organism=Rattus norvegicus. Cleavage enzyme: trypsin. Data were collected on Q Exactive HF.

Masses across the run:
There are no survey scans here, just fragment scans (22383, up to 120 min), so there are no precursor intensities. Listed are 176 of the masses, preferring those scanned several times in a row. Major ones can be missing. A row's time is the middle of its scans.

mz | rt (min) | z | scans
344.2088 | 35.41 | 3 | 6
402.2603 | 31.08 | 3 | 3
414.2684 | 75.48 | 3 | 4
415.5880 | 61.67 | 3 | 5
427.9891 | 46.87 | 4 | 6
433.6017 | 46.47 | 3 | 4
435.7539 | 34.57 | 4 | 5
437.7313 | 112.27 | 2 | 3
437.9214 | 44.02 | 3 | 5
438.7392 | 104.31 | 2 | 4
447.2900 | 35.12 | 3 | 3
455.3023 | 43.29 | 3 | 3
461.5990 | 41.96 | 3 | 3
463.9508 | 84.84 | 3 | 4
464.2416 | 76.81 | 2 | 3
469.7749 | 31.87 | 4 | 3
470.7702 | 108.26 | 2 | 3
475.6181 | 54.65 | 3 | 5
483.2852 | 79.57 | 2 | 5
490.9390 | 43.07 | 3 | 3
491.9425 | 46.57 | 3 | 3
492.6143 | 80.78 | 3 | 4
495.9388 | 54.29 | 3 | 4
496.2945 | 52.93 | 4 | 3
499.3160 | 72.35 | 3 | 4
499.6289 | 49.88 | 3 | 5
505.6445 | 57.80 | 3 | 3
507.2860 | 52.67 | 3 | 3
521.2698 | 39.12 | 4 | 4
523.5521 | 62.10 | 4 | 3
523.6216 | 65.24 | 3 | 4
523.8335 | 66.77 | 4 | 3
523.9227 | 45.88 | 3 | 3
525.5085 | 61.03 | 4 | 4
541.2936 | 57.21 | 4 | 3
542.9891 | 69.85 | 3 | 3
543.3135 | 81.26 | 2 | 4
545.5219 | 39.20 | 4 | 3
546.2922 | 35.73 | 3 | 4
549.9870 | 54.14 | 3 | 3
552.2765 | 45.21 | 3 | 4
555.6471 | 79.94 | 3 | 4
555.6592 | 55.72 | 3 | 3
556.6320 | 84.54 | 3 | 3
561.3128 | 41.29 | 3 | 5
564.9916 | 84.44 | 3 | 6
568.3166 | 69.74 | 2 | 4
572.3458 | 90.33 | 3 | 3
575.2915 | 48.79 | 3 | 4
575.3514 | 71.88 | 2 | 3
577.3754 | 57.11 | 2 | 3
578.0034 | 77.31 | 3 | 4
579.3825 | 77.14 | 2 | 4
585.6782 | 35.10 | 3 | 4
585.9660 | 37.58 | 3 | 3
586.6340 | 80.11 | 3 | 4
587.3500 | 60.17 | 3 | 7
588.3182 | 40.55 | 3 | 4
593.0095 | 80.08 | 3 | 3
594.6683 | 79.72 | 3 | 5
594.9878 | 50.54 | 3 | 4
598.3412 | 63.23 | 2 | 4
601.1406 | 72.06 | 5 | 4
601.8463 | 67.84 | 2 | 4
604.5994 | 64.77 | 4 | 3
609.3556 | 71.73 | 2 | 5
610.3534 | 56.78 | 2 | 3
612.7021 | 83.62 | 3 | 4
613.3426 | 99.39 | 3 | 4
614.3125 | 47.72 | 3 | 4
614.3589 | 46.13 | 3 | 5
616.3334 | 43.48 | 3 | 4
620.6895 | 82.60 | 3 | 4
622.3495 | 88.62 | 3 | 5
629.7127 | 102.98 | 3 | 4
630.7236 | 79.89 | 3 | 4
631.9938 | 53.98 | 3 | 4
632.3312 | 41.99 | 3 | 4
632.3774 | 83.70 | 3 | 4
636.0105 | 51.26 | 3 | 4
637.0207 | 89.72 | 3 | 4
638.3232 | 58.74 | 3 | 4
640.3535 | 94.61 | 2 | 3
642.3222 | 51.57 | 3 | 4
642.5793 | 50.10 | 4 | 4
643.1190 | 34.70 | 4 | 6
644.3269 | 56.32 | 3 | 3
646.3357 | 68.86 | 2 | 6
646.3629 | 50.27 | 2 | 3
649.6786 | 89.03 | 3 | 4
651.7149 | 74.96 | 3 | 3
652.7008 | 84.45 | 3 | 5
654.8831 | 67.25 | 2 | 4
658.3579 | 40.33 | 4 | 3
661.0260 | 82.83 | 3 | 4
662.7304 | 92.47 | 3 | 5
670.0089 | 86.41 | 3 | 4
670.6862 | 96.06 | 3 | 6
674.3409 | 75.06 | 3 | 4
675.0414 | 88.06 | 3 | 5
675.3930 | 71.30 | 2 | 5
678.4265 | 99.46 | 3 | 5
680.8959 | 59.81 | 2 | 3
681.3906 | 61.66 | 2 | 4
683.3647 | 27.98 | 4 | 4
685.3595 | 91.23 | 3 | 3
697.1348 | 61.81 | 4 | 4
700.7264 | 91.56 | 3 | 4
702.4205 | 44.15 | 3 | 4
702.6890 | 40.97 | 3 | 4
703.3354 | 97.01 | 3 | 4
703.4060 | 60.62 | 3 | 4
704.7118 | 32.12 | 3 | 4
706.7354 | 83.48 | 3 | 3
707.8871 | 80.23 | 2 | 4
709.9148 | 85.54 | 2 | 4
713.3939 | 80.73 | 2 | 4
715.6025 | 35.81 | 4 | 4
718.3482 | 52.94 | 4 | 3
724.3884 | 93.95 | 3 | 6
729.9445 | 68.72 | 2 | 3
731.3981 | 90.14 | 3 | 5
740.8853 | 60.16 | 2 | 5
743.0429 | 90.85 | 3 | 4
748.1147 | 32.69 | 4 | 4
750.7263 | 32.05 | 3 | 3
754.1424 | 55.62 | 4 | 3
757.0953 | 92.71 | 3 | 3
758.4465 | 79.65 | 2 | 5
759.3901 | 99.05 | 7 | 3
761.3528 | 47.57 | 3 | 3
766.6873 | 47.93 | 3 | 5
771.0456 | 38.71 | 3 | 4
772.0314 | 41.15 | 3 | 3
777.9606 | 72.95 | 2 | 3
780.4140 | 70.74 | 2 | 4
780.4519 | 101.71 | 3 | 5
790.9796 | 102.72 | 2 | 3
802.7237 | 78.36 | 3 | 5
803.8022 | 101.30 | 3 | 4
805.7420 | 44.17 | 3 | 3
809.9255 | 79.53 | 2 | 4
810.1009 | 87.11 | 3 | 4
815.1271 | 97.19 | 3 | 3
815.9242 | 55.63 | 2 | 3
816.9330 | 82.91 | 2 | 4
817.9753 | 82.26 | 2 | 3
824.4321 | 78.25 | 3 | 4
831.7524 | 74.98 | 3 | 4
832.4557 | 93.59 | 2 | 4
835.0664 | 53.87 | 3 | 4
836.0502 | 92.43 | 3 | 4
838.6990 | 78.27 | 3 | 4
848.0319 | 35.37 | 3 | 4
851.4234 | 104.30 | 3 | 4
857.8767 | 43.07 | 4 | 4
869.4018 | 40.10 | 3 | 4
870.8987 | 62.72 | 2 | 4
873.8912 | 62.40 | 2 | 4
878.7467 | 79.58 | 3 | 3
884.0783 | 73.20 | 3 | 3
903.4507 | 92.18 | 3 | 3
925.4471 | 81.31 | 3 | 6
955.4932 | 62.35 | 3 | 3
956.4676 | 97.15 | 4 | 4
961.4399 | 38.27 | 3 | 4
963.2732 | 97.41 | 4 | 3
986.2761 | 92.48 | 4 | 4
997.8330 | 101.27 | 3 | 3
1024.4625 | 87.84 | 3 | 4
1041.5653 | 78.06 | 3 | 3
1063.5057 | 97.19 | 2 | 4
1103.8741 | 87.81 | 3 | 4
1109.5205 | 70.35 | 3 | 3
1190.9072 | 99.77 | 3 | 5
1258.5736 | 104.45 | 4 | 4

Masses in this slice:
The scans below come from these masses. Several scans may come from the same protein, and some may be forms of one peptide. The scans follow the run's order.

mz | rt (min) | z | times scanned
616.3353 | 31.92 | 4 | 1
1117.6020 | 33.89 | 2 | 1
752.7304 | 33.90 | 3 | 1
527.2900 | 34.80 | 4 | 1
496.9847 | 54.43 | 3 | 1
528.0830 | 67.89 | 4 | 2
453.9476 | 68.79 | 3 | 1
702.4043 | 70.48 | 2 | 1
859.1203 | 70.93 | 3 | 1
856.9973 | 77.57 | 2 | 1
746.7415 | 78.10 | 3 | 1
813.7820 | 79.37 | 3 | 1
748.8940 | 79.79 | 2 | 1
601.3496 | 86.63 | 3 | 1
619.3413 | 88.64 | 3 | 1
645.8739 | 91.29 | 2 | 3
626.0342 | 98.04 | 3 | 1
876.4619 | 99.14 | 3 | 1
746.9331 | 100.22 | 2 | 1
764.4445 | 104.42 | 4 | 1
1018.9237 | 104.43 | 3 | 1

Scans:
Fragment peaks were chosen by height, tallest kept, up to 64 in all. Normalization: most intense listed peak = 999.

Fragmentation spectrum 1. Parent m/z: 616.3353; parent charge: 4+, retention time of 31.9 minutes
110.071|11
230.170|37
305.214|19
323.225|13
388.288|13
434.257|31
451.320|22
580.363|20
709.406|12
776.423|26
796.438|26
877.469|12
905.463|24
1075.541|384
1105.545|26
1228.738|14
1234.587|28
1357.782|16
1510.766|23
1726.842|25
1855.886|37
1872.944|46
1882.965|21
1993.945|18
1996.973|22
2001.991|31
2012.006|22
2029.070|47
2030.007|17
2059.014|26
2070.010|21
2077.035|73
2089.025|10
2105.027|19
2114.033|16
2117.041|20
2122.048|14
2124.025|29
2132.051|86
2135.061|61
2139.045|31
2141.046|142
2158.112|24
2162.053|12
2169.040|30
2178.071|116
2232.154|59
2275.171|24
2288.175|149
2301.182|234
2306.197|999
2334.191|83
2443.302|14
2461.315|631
Identified fragments:
451.320 → y1 +K[TMTpro]
580.363 → y2 +E
709.406 → y3 +E
796.438 → y4 +S
1228.738 → y5 +K[TMTpro]
1357.782 → y6 +E
2029.070 → y12
434.257 → b1 +[TMTpro]-E
776.423 → b4 +ARD
905.463 → b5 +E
1105.545 → b7 +AE
1234.587 → b8 +E
877.469 → b10²⁺ +K[TMTpro]S
1882.965 → b11 +E
2012.006 → b12 +E
305.214 → intact tag
Possible sequences:
  [TMTpro]-EARDEAEEK[TMTpro]SEEK[TMTpro] | 90%

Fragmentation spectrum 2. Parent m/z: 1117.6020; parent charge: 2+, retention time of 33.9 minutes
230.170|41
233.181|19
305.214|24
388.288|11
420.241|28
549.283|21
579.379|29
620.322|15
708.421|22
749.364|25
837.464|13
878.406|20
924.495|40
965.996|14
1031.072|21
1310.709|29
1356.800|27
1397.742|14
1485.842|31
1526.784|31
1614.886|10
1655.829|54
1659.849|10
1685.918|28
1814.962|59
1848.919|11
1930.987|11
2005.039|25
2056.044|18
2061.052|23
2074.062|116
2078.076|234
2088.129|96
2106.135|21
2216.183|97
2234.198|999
Identified fragments:
579.379 → y2 +K[TMTpro]Q
708.421 → y3 +E
837.464 → y4 +E
924.495 → y5 +S
1356.800 → y6 +K[TMTpro]
1485.842 → y7 +E
1614.886 → y8 +E
1685.918 → y9 +A
1814.962 → y10 +E
420.241 → b1 +[TMTpro]-D
549.283 → b2 +E
620.322 → b3 +A
749.364 → b4 +E
878.406 → b5 +E
1310.709 → b6 +K[TMTpro]
1397.742 → b7 +S
1526.784 → b8 +E
1655.829 → b9 +E
2088.129 → b10 +K[TMTpro]
2234.198 → parent
305.214 → intact tag
Possible sequences:
  [TMTpro]-DEAEEK[TMTpro]SEEK[TMTpro]Q | 99%

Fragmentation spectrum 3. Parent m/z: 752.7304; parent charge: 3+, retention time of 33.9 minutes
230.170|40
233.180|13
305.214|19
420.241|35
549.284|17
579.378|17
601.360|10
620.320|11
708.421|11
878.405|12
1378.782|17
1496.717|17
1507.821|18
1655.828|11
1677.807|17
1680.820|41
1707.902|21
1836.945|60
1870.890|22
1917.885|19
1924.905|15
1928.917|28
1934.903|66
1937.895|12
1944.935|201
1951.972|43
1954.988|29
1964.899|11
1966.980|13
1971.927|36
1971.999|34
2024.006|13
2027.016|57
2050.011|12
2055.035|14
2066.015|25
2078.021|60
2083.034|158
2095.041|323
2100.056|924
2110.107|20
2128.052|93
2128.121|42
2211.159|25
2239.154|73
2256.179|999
Identified fragments: -
Possible sequences: unknown

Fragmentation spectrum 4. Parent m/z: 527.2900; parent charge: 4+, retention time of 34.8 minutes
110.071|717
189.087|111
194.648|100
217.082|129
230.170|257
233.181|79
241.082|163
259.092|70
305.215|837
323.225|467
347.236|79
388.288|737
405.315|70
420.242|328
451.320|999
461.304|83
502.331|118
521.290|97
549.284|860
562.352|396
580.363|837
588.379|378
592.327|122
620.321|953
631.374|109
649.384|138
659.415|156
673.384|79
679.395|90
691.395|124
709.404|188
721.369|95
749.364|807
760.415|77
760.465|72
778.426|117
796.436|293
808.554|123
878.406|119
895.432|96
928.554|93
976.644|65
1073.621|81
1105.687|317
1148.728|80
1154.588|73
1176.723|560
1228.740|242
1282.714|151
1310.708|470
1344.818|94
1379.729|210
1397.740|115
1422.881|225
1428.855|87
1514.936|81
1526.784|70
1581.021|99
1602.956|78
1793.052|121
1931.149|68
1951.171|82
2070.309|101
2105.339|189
Against scan 2, the neutral mass is about 128.06 Da lighter. The peaks in common include scan 2's b1, b2, b3, b4, b5, b6, b7 and b8. Moved by the same mass: scan 2's y2 to 451.320 (y1 here), y3 to 580.363 (y2 here), y4 to 709.404 (y3 here), y5 to 796.436 (y4 here), y6 to 1228.740 (y5 here).
Identified fragments:
451.320 → y1 +K[TMTpro]
580.363 → y2 +E
709.404 → y3 +E
796.436 → y4 +S
1228.740 → y5 +K[TMTpro]
679.395 → y6²⁺ +E
420.242 → b1 +[TMTpro]-D
549.284 → b2 +E
620.321 → b3 +A
749.364 → b4 +E
878.406 → b5 +E
1310.708 → b6 +K[TMTpro]
1397.740 → b7 +S
1526.784 → b8 +E
562.352 → y2-H2O
691.395 → y3-H2O
778.426 → y4-H2O
1379.729 → b7-H2O
521.290 → a2
592.327 → a3
721.369 → a4
1282.714 → a6
189.087 → internal SE-CO
217.082 → internal SE
241.082 → internal EE-H2O
259.092 → internal EE
631.374 → internal EK[TMTpro]S-H2O
649.384 → internal EK[TMTpro]S
305.215 → intact tag
Possible sequences:
  [TMTpro]-DEAEEK[TMTpro]SEEK[TMTpro] | 99%

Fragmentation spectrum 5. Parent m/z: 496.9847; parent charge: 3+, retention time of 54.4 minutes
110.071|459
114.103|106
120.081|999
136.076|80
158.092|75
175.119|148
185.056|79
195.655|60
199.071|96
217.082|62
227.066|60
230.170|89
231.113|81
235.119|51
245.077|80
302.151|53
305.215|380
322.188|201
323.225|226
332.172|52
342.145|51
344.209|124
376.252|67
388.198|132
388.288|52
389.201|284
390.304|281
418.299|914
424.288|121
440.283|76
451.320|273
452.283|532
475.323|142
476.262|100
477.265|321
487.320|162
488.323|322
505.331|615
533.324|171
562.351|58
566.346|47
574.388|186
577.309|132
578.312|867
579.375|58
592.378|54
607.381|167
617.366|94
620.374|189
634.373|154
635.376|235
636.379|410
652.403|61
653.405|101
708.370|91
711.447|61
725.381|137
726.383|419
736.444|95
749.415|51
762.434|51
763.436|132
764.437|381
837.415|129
Identified fragments:
451.320 → y1 +K[TMTpro]
566.346 → y2 +D
376.252 → b1 +[TMTpro]-A
475.323 → b2 +V
574.388 → b3 +V
711.447 → b4 +H
110.071 → imm(H)
305.215 → intact tag
Possible sequences:
  [TMTpro]-AVVHVLDK[TMTpro] | 90%

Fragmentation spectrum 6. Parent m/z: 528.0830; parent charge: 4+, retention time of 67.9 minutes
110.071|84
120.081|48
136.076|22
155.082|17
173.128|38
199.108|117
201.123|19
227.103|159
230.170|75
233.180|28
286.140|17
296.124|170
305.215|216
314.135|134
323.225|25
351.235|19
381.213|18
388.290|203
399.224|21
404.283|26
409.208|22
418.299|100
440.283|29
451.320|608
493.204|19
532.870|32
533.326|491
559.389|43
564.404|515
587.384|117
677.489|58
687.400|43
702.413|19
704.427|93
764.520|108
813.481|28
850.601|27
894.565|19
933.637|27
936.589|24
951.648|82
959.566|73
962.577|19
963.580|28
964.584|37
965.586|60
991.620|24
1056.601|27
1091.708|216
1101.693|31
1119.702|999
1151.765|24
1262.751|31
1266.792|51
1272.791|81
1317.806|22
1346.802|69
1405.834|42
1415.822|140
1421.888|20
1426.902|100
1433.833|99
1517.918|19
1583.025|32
Identified fragments:
451.320 → y1 +K[TMTpro]
564.404 → y2 +L
677.489 → y3 +I
764.520 → y4 +S
418.299 → b1 +[TMTpro]-L
533.326 → b2 +D
687.400 → b4 +PG
1119.702 → b5 +K[TMTpro]
1101.693 → b5-H2O
1091.708 → a5
155.082 → internal PG
173.128 → internal SI-CO
199.108 → internal PE-CO
201.123 → internal SI
227.103 → internal PE
296.124 → internal PES-H2O
314.135 → internal PES
587.384 → internal PGK[TMTpro]
702.413 → internal DPGK[TMTpro]
813.481 → internal PGK[TMTpro]PE
305.215 → intact tag
Possible sequences:
  [TMTpro]-LDPGK[TMTpro]PESILK[TMTpro] | 99%

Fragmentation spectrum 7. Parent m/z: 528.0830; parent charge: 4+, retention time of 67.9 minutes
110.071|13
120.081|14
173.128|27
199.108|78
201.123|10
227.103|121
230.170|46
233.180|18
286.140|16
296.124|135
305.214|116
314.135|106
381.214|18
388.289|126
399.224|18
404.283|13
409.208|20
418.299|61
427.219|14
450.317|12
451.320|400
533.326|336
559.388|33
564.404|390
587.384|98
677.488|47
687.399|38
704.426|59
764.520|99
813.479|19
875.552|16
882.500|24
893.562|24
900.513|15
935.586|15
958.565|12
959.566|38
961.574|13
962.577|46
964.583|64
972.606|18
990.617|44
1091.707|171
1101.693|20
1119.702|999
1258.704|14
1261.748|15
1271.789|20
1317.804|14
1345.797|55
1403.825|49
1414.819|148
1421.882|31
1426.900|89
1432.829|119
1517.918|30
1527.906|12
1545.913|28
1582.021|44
The same precursor as scan 6 and at about the same time. The peaks in common include scan 6's b1, b2, b4, b5, y1, y2, y3 and y4.
Identified fragments:
451.320 → y1 +K[TMTpro]
564.404 → y2 +L
677.488 → y3 +I
764.520 → y4 +S
893.562 → y5 +E
990.617 → y6 +P
418.299 → b1 +[TMTpro]-L
533.326 → b2 +D
687.399 → b4 +PG
1119.702 → b5 +K[TMTpro]
1345.797 → b7 +PE
1432.829 → b8 +S
1545.913 → b9 +I
875.552 → y5-H2O
972.606 → y6-H2O
1101.693 → b5-H2O
1414.819 → b8-H2O
1527.906 → b9-H2O
1091.707 → a5
1317.804 → a7
1517.918 → a9
173.128 → internal SI-CO
199.108 → internal PE-CO
201.123 → internal SI
227.103 → internal PE
296.124 → internal PES-H2O
314.135 → internal PES
427.219 → internal PESI
587.384 → internal PGK[TMTpro]
813.479 → internal PGK[TMTpro]PE
900.513 → internal PGK[TMTpro]PES
305.214 → intact tag
Possible sequences:
  [TMTpro]-LDPGK[TMTpro]PESILK[TMTpro] | 99%

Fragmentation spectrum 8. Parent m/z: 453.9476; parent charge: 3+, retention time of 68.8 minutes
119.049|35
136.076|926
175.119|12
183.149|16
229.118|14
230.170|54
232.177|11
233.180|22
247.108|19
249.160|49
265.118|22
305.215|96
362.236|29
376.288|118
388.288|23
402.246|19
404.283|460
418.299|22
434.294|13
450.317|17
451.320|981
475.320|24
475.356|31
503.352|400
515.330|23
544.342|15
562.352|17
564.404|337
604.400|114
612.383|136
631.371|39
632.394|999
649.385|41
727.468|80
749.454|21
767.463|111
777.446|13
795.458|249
Identified fragments:
175.119 → y1 +R
402.246 → y3 +NL
515.330 → y4 +I
612.383 → y5 +P
362.236 → b1 +[TMTpro]-G
475.320 → b2 +I
562.352 → b3 +S
649.385 → b4 +S
544.342 → b3-H2O
631.371 → b4-H2O
305.215 → intact tag
Possible sequences:
  [TMTpro]-GISSVPINLR | 90%

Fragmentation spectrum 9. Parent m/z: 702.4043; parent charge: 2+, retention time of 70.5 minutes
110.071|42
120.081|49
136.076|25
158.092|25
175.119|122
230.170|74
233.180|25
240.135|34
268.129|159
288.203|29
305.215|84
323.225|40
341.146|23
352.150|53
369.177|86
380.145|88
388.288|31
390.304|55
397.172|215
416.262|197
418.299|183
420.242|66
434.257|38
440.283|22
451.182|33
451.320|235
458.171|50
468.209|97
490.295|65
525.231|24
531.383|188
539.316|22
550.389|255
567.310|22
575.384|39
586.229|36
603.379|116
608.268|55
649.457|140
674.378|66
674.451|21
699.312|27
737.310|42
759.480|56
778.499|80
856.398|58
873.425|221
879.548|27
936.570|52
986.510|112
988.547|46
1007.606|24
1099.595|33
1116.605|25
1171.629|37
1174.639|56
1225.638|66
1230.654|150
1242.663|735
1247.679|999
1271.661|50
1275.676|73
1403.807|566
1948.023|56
Identified fragments:
175.119 → y1 +R
288.203 → y2 +I
416.262 → y3 +Q
873.425 → y7
986.510 → y8 +L
418.299 → b1 +[TMTpro]-L
531.383 → b2 +L
759.480 → b4 +PM
988.547 → b6 +ND
1116.605 → b7 +Q
158.092 → y1-NH3
856.398 → y7-NH3
390.304 → a1
1403.807 → parent
305.215 → intact tag
Possible sequences:
  [TMTpro]-LLPMNDQIR | 99%

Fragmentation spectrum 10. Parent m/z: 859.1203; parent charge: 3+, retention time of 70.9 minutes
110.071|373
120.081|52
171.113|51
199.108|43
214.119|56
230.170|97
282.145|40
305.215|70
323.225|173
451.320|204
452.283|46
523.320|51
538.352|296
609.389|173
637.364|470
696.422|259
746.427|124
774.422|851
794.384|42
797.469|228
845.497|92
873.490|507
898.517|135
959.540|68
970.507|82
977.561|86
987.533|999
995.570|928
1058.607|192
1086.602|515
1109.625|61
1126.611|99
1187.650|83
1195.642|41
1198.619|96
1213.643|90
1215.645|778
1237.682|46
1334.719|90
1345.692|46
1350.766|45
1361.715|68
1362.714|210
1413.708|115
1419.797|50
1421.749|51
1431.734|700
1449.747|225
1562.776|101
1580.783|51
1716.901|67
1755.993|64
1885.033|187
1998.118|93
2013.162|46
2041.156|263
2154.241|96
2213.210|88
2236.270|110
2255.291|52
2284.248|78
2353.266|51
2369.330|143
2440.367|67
Identified fragments:
451.320 → y1 +K[TMTpro]
538.352 → y2 +S
609.389 → y3 +A
696.422 → y4 +S
797.469 → y5 +T
898.517 → y6 +T
995.570 → y7 +P
1126.611 → y8 +M
1213.643 → y9 +S
452.283 → b1 +[TMTpro]-F
523.320 → b2 +A
637.364 → b3 +N
774.422 → b4 +H
873.490 → b5 +V
987.533 → b6 +N
1086.602 → b7 +V
1215.645 → b8 +E
1362.714 → b9 +F
1449.747 → b10 +S
1580.783 → b11 +M
977.561 → y7-H2O
1195.642 → y9-H2O
970.507 → b6-NH3
1198.619 → b8-NH3
1345.692 → b9-NH3
1431.734 → b10-H2O
1562.776 → b11-H2O
746.427 → a4
845.497 → a5
959.540 → a6
1058.607 → a7
1187.650 → a8
1334.719 → a9
1421.749 → a10
171.113 → internal PT-CO
199.108 → internal PT
214.119 → internal VN
110.071 → imm(H)
120.081 → imm(F)
305.215 → intact tag
Possible sequences:
  [TMTpro]-FANHVNVEFSMPTTSASK[TMTpro] | 99%

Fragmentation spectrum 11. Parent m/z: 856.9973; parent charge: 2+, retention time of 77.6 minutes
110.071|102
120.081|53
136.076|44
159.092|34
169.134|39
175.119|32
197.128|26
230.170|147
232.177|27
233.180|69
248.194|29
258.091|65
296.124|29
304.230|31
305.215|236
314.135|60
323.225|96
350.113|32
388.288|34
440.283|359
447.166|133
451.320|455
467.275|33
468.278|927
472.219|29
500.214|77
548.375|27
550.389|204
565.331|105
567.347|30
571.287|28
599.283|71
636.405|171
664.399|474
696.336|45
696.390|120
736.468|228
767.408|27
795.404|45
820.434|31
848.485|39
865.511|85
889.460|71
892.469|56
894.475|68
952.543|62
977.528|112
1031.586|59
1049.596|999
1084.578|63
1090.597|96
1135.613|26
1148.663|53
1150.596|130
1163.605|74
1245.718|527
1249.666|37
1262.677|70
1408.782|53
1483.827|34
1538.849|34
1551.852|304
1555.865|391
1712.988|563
Identified fragments:
451.320 → y1 +K[TMTpro]
550.389 → y2 +V
736.468 → y3 +W
865.511 → y4 +E
952.543 → y5 +S
1049.596 → y6 +P
1148.663 → y7 +V
1245.718 → y8 +P
468.278 → b1 +[TMTpro]-Y
565.331 → b2 +P
664.399 → b3 +V
848.485 → b5 +PS
977.528 → b6 +E
1163.605 → b7 +W
1262.677 → b8 +V
1031.586 → y6-H2O
440.283 → a1
636.405 → a3
1135.613 → a7
1712.988 → parent
169.134 → internal PV-CO
197.128 → internal PV
296.124 → internal PSE-H2O
314.135 → internal PSE
500.214 → internal PSEW
599.283 → internal PSEWV
696.336 → internal PVPSEW
136.076 → imm(Y)
159.092 → imm(W)
305.215 → intact tag
Possible sequences:
  [TMTpro]-YPVPSEWVK[TMTpro] | 99%

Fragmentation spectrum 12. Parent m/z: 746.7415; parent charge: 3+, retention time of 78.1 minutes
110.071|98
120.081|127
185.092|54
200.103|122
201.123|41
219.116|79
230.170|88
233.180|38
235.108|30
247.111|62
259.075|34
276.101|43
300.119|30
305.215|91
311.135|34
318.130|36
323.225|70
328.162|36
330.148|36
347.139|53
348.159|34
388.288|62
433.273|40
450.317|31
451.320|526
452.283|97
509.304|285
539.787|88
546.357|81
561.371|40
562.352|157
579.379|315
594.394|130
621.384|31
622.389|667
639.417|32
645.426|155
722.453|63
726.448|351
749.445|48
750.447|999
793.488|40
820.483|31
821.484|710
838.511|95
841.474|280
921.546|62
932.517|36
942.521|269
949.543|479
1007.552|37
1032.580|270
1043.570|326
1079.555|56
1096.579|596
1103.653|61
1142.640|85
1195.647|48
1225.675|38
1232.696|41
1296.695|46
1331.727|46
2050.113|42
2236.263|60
Identified fragments:
451.320 → y1 +K[TMTpro]
579.379 → y2 +Q
726.448 → y3 +F
841.474 → y4 +D
942.521 → y5 +T
1043.570 → y6 +T
1142.640 → y7 +V
452.283 → b1 +[TMTpro]-F
509.304 → b2 +G
622.389 → b3 +I
750.447 → b4 +Q
821.484 → b5 +A
949.543 → b6 +Q
1096.579 → b7 +M[Oxidation]
1195.647 → b8 +V
1296.695 → b9 +T
561.371 → y2-H2O
562.352 → y2-NH3
1225.675 → y8-CH4SO
932.517 → b6-NH3
1032.580 → b7-CH4SO
1079.555 → b7-NH3
1232.696 → b9-CH4SO
594.394 → a3
722.453 → a4
793.488 → a5
921.546 → a6
200.103 → internal QA
201.123 → internal VT
219.116 → internal M[Oxidation]V-CO
247.111 → internal M[Oxidation]V
276.101 → internal QM[Oxidation]
300.119 → internal TTD-H2O
318.130 → internal TTD
328.162 → internal QAQ
330.148 → internal M[Oxidation]VT-H2O
347.139 → internal AQM[Oxidation]
348.159 → internal M[Oxidation]VT
120.081 → imm(F)
305.215 → intact tag
Possible sequences:
  [TMTpro]-FGIQAQM[Oxidation]VTTDFQK[TMTpro] | 99%

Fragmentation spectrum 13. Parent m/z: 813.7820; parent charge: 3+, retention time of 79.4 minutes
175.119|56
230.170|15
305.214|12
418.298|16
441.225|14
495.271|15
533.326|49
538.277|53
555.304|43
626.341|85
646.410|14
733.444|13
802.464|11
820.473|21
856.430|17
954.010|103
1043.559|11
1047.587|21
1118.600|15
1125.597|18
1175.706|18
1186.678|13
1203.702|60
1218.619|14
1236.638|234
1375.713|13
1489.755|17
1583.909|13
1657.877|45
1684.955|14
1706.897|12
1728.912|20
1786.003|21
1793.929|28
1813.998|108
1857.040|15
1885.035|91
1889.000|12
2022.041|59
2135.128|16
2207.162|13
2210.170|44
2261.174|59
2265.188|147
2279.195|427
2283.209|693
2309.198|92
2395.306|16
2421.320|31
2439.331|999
Identified fragments:
175.119 → y1 +R
555.304 → y4 +PPW
626.341 → y5 +A
856.430 → y7 +TE
1236.638 → y11
1706.897 → y15
1793.929 → y16 +S
954.010 → y17²⁺ +I
2022.041 → y18 +D
418.298 → b1 +[TMTpro]-L
533.326 → b2 +D
646.410 → b3 +I
733.444 → b4 +S
820.473 → b5 +S
1203.702 → b8 +LNR
1583.909 → b12
1684.955 → b13 +T
1813.998 → b14 +E
1885.035 → b15 +A
441.225 → y3-NH3
538.277 → y4-NH3
1218.619 → y11-H2O
1375.713 → y12-NH3
1489.755 → y13-NH3
1889.000 → y17-H2O
802.464 → b5-H2O
1186.678 → b8-NH3
1175.706 → a8
1786.003 → a14
1857.040 → a15
2439.331 → parent
305.214 → intact tag
Possible sequences:
  [TMTpro]-LDISSLNRPPSVTEAPPWR | 99%

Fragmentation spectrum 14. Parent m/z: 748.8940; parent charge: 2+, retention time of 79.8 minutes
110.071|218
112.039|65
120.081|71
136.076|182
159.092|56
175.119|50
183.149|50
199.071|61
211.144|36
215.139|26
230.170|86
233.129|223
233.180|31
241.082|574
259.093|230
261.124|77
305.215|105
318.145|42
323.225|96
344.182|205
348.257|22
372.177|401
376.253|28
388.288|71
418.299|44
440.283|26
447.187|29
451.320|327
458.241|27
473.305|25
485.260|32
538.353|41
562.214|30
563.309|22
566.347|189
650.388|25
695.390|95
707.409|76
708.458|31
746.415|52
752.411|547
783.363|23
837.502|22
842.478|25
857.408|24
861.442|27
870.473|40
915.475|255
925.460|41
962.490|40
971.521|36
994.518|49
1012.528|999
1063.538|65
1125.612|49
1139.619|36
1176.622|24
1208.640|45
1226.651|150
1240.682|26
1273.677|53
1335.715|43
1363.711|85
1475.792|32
Identified fragments:
451.320 → y1 +K[TMTpro]
566.347 → y2 +D
695.390 → y3 +E
752.411 → y4 +G
915.475 → y5 +Y
458.241 → y5²⁺
1012.528 → y6 +P
1125.612 → y7 +L
563.309 → y7²⁺
259.093 → b2 +[Acetyl]-SE
372.177 → b3 +I
485.260 → b4 +L
994.518 → y6-H2O
241.082 → b2-H2O
344.182 → a3
183.149 → internal LP-CO
211.144 → internal LP
233.129 → internal PY-CO
261.124 → internal PY
318.145 → internal PYG
447.187 → internal PYGE
562.214 → internal PYGED
136.076 → imm(Y)
305.215 → intact tag
Possible sequences:
  [Acetyl]-SEILPYGEDK[TMTpro] | 99%

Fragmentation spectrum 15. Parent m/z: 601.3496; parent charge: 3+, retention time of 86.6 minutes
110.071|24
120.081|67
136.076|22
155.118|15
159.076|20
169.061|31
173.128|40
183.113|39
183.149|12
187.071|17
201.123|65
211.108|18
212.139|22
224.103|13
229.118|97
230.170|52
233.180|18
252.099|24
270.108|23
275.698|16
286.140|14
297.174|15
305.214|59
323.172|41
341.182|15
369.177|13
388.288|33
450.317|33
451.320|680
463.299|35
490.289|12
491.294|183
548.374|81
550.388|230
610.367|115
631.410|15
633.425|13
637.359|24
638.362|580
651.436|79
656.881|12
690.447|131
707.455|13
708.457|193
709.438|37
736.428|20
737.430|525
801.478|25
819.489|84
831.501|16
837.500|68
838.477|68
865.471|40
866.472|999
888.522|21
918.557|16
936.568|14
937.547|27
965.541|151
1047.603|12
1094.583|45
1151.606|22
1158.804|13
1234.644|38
Identified fragments:
451.320 → y1 +K[TMTpro]
550.388 → y2 +V
275.698 → y2²⁺
651.436 → y3 +T
708.457 → y4 +G
837.500 → y5 +E
936.568 → y6 +V
491.294 → b1 +[TMTpro]-W
638.362 → b2 +F
737.430 → b3 +V
866.472 → b4 +E
965.541 → b5 +V
1094.583 → b6 +E
1151.606 → b7 +G
633.425 → y3-H2O
690.447 → y4-H2O
819.489 → y5-H2O
918.557 → y6-H2O
1047.603 → y7-H2O
1234.644 → b8-H2O
463.299 → a1
610.367 → a2
709.438 → a3
838.477 → a4
937.547 → a5
159.076 → internal GT
169.061 → internal EG-H2O
173.128 → internal TV-CO
183.113 → internal TV-H2O
187.071 → internal EG
201.123 → internal TV
211.108 → internal VE-H2O
229.118 → internal VE
286.140 → internal VEG
120.081 → imm(F)
305.214 → intact tag
Possible sequences:
  [TMTpro]-WFVEVEGTVK[TMTpro] | 99%

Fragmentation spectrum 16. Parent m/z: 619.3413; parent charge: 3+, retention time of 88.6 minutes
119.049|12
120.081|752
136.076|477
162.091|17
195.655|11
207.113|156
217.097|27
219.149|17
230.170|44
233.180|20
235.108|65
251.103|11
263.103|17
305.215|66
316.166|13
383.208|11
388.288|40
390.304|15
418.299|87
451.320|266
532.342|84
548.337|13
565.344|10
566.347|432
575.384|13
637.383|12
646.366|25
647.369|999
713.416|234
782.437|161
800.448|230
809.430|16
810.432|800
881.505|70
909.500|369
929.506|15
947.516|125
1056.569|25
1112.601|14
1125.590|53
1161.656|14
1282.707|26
Identified fragments:
451.320 → y1 +K[TMTpro]
566.347 → y2 +D
713.416 → y3 +F
800.448 → y4 +S
947.516 → y5 +F
418.299 → b1 +[TMTpro]-L
532.342 → b2 +N
647.369 → b3 +D
810.432 → b4 +Y
909.500 → b5 +V
1056.569 → b6 +F
548.337 → y2-H2O
782.437 → y4-H2O
929.506 → y5-H2O
1125.590 → b7-H2O
390.304 → a1
881.505 → a5
207.113 → internal FS-CO
217.097 → internal FS-H2O
235.108 → internal FS
263.103 → internal FD
120.081 → imm(F)
136.076 → imm(Y)
305.215 → intact tag
Possible sequences:
  [TMTpro]-LNDYVFSFDK[TMTpro] | 99%

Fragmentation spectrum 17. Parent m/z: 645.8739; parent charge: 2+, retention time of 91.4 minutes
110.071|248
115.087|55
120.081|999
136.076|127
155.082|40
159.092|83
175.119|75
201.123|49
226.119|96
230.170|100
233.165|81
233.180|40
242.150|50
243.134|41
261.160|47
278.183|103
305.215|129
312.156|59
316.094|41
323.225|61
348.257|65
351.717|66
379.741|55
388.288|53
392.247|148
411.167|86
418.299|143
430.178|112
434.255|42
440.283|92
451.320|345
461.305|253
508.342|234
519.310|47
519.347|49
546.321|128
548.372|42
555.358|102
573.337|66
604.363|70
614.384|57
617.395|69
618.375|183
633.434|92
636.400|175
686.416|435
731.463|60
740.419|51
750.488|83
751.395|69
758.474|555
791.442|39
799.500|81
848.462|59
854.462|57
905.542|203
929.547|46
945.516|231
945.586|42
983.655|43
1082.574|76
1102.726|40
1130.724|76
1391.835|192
Identified fragments: -
Possible sequences: unknown

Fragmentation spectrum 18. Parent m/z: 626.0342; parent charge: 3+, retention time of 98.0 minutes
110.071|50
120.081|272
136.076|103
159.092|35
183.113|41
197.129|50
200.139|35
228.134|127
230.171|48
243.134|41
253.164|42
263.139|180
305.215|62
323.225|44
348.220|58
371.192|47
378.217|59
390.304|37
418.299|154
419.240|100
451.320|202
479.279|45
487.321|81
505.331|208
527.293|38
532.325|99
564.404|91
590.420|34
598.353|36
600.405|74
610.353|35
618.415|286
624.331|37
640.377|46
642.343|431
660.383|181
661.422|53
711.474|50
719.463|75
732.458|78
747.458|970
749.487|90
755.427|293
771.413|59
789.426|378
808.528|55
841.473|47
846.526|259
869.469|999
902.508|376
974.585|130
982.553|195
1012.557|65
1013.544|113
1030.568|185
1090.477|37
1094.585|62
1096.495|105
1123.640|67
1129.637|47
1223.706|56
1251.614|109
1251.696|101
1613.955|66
Identified fragments:
263.139 → y2 +PF
419.240 → y3 +R
532.325 → y4 +L
660.383 → y5 +Q
789.426 → y6 +E
902.508 → y7 +L
1030.568 → y8 +Q
1129.637 → y9 +V
418.299 → b1 +[TMTpro]-I
505.331 → b2 +S
618.415 → b3 +L
747.458 → b4 +E
846.526 → b5 +V
974.585 → b6 +Q
1613.955 → b11
771.413 → y6-H2O
1012.557 → y8-H2O
1013.544 → y8-NH3
487.321 → b2-H2O
600.405 → b3-H2O
390.304 → a1
590.420 → a3
719.463 → a4
200.139 → internal VQ-CO
228.134 → internal VQ
243.134 → internal LE
371.192 → internal QLE
527.293 → internal EQLR
120.081 → imm(F)
305.215 → intact tag
Possible sequences:
  [TMTpro]-ISLEVQLEQLRPF | 99%

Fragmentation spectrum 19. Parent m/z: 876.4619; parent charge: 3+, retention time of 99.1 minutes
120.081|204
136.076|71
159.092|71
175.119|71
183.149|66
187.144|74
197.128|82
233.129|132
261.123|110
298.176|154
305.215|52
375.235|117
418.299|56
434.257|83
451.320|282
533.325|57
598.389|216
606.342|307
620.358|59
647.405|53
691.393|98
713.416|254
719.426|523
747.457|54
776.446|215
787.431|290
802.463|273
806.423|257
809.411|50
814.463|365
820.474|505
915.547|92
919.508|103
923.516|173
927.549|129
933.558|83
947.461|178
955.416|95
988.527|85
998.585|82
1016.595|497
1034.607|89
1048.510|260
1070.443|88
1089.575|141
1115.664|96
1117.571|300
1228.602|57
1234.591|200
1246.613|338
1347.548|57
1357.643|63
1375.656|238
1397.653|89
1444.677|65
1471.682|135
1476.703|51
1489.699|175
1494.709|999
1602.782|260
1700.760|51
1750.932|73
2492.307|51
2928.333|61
Identified fragments:
175.119 → y1 +R
375.235 → y3 +SL
787.431 → y7
947.461 → y8 +C[Carbamidomethyl]
1048.510 → y9 +T
1234.591 → y10 +W
434.257 → b1 +[TMTpro]-E
606.342 → b3 +TA
719.426 → b4 +L
820.474 → b5 +T
933.558 → b6 +L
1034.607 → b7 +T
802.463 → b5-H2O
915.547 → b6-H2O
1016.595 → b7-H2O
1115.664 → b8-H2O
298.176 → internal TVP
159.092 → imm(W)
305.215 → intact tag
Possible sequences:
  [TMTpro]-ETALTLTVPC[Carbamidomethyl]WTC[Carbamidomethyl]PSLDSLR selected as M+3 | 90%

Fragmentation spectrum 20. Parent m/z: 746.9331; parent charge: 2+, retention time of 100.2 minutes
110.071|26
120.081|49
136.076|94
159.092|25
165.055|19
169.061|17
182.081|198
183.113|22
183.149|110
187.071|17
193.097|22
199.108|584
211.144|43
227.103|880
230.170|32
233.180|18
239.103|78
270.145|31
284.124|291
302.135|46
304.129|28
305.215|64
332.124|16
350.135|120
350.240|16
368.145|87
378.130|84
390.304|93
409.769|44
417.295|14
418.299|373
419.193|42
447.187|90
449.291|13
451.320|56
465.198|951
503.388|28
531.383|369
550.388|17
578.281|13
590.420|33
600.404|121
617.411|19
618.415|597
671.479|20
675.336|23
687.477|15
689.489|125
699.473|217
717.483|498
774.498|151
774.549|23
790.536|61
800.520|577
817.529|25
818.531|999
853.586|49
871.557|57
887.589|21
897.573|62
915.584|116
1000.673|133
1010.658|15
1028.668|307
Identified fragments:
182.081 → y1 +Y
239.103 → y2 +G
368.145 → y3 +E
465.198 → y4 +P
578.281 → y5 +I
675.336 → y6 +P
418.299 → b1 +[TMTpro]-L
531.383 → b2 +L
618.415 → b3 +S
717.483 → b4 +V
818.531 → b5 +T
915.584 → b6 +P
1028.668 → b7 +I
350.135 → y3-H2O
447.187 → y4-H2O
600.404 → b3-H2O
699.473 → b4-H2O
800.520 → b5-H2O
897.573 → b6-H2O
1010.658 → b7-H2O
390.304 → a1
503.388 → a2
590.420 → a3
689.489 → a4
790.536 → a5
887.589 → a6
1000.673 → a7
169.061 → internal EG-H2O
183.149 → internal PI-CO
187.071 → internal EG
199.108 → internal TP
211.144 → internal PI
227.103 → internal PE
284.124 → internal PEG
136.076 → imm(Y)
305.215 → intact tag
Possible sequences:
  [TMTpro]-LLSVTPIPEGY | 99%

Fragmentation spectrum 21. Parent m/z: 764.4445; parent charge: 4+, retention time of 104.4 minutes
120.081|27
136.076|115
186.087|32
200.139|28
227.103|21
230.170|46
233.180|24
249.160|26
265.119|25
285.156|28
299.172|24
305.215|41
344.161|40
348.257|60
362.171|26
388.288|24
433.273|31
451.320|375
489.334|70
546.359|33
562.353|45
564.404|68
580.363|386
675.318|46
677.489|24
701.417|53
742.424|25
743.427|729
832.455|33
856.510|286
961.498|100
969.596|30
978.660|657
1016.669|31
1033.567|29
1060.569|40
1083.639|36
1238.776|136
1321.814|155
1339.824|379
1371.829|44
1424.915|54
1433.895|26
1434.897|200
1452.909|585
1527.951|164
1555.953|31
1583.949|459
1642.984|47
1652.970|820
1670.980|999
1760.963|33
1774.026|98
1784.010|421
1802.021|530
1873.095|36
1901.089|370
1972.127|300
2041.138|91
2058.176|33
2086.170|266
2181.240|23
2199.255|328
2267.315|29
Identified fragments:
451.320 → y1 +K[TMTpro]
580.363 → y2 +E
743.427 → y3 +Y
856.510 → y4 +L
969.596 → y5 +L
1083.639 → y6 +N
433.273 → b1 +[TMTpro]-Q
546.359 → b2 +I
978.660 → b3 +K[TMTpro]
1238.776 → b5 +PY
1339.824 → b6 +T
1452.909 → b7 +L
1583.949 → b8 +M
1670.980 → b9 +S
1802.021 → b10 +M
1901.089 → b11 +V
1972.127 → b12 +A
2086.170 → b13 +N
2199.255 → b14 +L
562.353 → y2-H2O
1321.814 → b6-H2O
1434.897 → b7-H2O
1652.970 → b9-H2O
1784.010 → b10-H2O
2181.240 → b14-H2O
1424.915 → a7
1555.953 → a8
1642.984 → a9
1774.026 → a10
1873.095 → a11
2058.176 → a13
186.087 → internal AN
265.119 → internal YT
285.156 → internal VAN
299.172 → internal ANL
344.161 → internal PYT-H2O
362.171 → internal PYT
136.076 → imm(Y)
305.215 → intact tag
Possible sequences:
  [TMTpro]-QIK[TMTpro]PYTLMSMVANLLYEK[TMTpro] | 99%

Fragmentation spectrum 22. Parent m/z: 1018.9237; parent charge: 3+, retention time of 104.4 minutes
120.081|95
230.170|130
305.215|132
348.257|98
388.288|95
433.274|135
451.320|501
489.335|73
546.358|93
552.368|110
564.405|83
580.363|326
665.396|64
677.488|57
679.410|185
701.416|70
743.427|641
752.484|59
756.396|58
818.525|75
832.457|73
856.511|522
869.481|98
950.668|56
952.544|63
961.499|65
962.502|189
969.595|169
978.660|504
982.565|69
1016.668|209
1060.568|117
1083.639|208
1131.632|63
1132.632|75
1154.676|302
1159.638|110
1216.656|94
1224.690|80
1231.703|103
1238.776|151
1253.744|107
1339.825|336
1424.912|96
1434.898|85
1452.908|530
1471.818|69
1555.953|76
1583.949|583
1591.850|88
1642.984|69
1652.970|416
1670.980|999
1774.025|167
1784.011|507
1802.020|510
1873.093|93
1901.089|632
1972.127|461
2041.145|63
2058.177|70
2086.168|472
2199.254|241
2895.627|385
The same neutral mass as scan 21, in a different charge state and at about the same time. Recurring here: that scan's b13, b14, y1, y2, y3, y4, y5 and y6.
Identified fragments:
451.320 → y1 +K[TMTpro]
580.363 → y2 +E
743.427 → y3 +Y
856.511 → y4 +L
969.595 → y5 +L
1083.639 → y6 +N
1154.676 → y7 +A
1253.744 → y8 +V
1471.818 → y10 +SM
433.274 → b1 +[TMTpro]-Q
546.358 → b2 +I
978.660 → b3 +K[TMTpro]
1238.776 → b5 +PY
1339.825 → b6 +T
1452.908 → b7 +L
1583.949 → b8 +M
1670.980 → b9 +S
1802.020 → b10 +M
1901.089 → b11 +V
1972.127 → b12 +A
2086.168 → b13 +N
2199.254 → b14 +L
1434.898 → b7-H2O
1652.970 → b9-H2O
1784.011 → b10-H2O
950.668 → a3
1424.912 → a7
1555.953 → a8
1642.984 → a9
1774.025 → a10
1873.093 → a11
2058.177 → a13
305.215 → intact tag
Possible sequences:
  [TMTpro]-QIK[TMTpro]PYTLMSMVANLLYEK[TMTpro] | 99%
Probable second peptide in the scan: [TMTpro]-ALPDMEVVGLNFSSATTPELLLK[TMTpro] (3+), giving b2 489.335, y2 564.405, y3 677.488, b4 701.416, b5 832.457, b6 961.499, y6 1016.668, b7 1060.568, b8 1159.638, b9 1216.656

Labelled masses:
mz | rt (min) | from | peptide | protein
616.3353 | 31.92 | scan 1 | [TMTpro]-EARDEAEEK[TMTpro]SEEK[TMTpro] | Ranbp1
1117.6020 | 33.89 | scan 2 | [TMTpro]-DEAEEK[TMTpro]SEEK[TMTpro]Q | Ranbp1
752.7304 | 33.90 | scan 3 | unknown | -
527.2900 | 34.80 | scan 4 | [TMTpro]-DEAEEK[TMTpro]SEEK[TMTpro] | Ranbp1
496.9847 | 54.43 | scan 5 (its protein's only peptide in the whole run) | [TMTpro]-AVVHVLDK[TMTpro] | Epg5 (rests on one peptide)
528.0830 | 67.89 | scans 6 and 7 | [TMTpro]-LDPGK[TMTpro]PESILK[TMTpro] | Mesd
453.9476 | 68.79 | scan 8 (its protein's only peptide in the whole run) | [TMTpro]-GISSVPINLR | Dnm3 (rests on one peptide)
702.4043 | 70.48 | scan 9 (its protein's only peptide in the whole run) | [TMTpro]-LLPMNDQIR | Uprt (rests on one peptide)
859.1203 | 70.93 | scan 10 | [TMTpro]-FANHVNVEFSMPTTSASK[TMTpro] | Ston2
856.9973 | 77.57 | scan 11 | [TMTpro]-YPVPSEWVK[TMTpro] | Ston2
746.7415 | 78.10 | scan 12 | [TMTpro]-FGIQAQM[Oxidation]VTTDFQK[TMTpro] | Psmb3
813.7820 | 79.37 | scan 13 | [TMTpro]-LDISSLNRPPSVTEAPPWR | Ston2
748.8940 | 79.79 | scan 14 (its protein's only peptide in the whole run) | [Acetyl]-SEILPYGEDK[TMTpro] | Camk2n2 (rests on one peptide)
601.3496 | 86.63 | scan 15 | [TMTpro]-WFVEVEGTVK[TMTpro] | Acaca
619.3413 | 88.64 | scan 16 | [TMTpro]-LNDYVFSFDK[TMTpro] | Rars1
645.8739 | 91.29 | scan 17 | unknown | -
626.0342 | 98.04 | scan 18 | [TMTpro]-ISLEVQLEQLRPF | Reps1
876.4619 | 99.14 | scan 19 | [TMTpro]-ETALTLTVPC[Carbamidomethyl]WTC[Carbamidomethyl]PSLDSLR selected as M+3 | Ston2
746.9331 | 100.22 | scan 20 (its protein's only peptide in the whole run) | [TMTpro]-LLSVTPIPEGY | Adissp (rests on one peptide)
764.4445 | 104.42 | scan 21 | [TMTpro]-QIK[TMTpro]PYTLMSMVANLLYEK[TMTpro] | Psmb3
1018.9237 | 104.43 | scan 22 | [TMTpro]-QIK[TMTpro]PYTLMSMVANLLYEK[TMTpro] | Psmb3

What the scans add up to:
- Scans 1, 2 and 4: 3 peptides of RAN binding protein 1 (Ranbp1, D4A2G9). These scans cover residues 206-219 of its 219 residues.
- Scans 10, 11, 13 and 19: 4 peptides of Stonin-2 (Ston2, D4AB66). These scans cover residues 120-139, 289-307, 729-737 and 824-841 of its 895 residues.
- Scans 12, 21 and 22: 2 peptides of Proteasome subunit beta type-3 (Psmb3, P40112). These scans cover residues 28-41 and 81-98 of its 205 residues.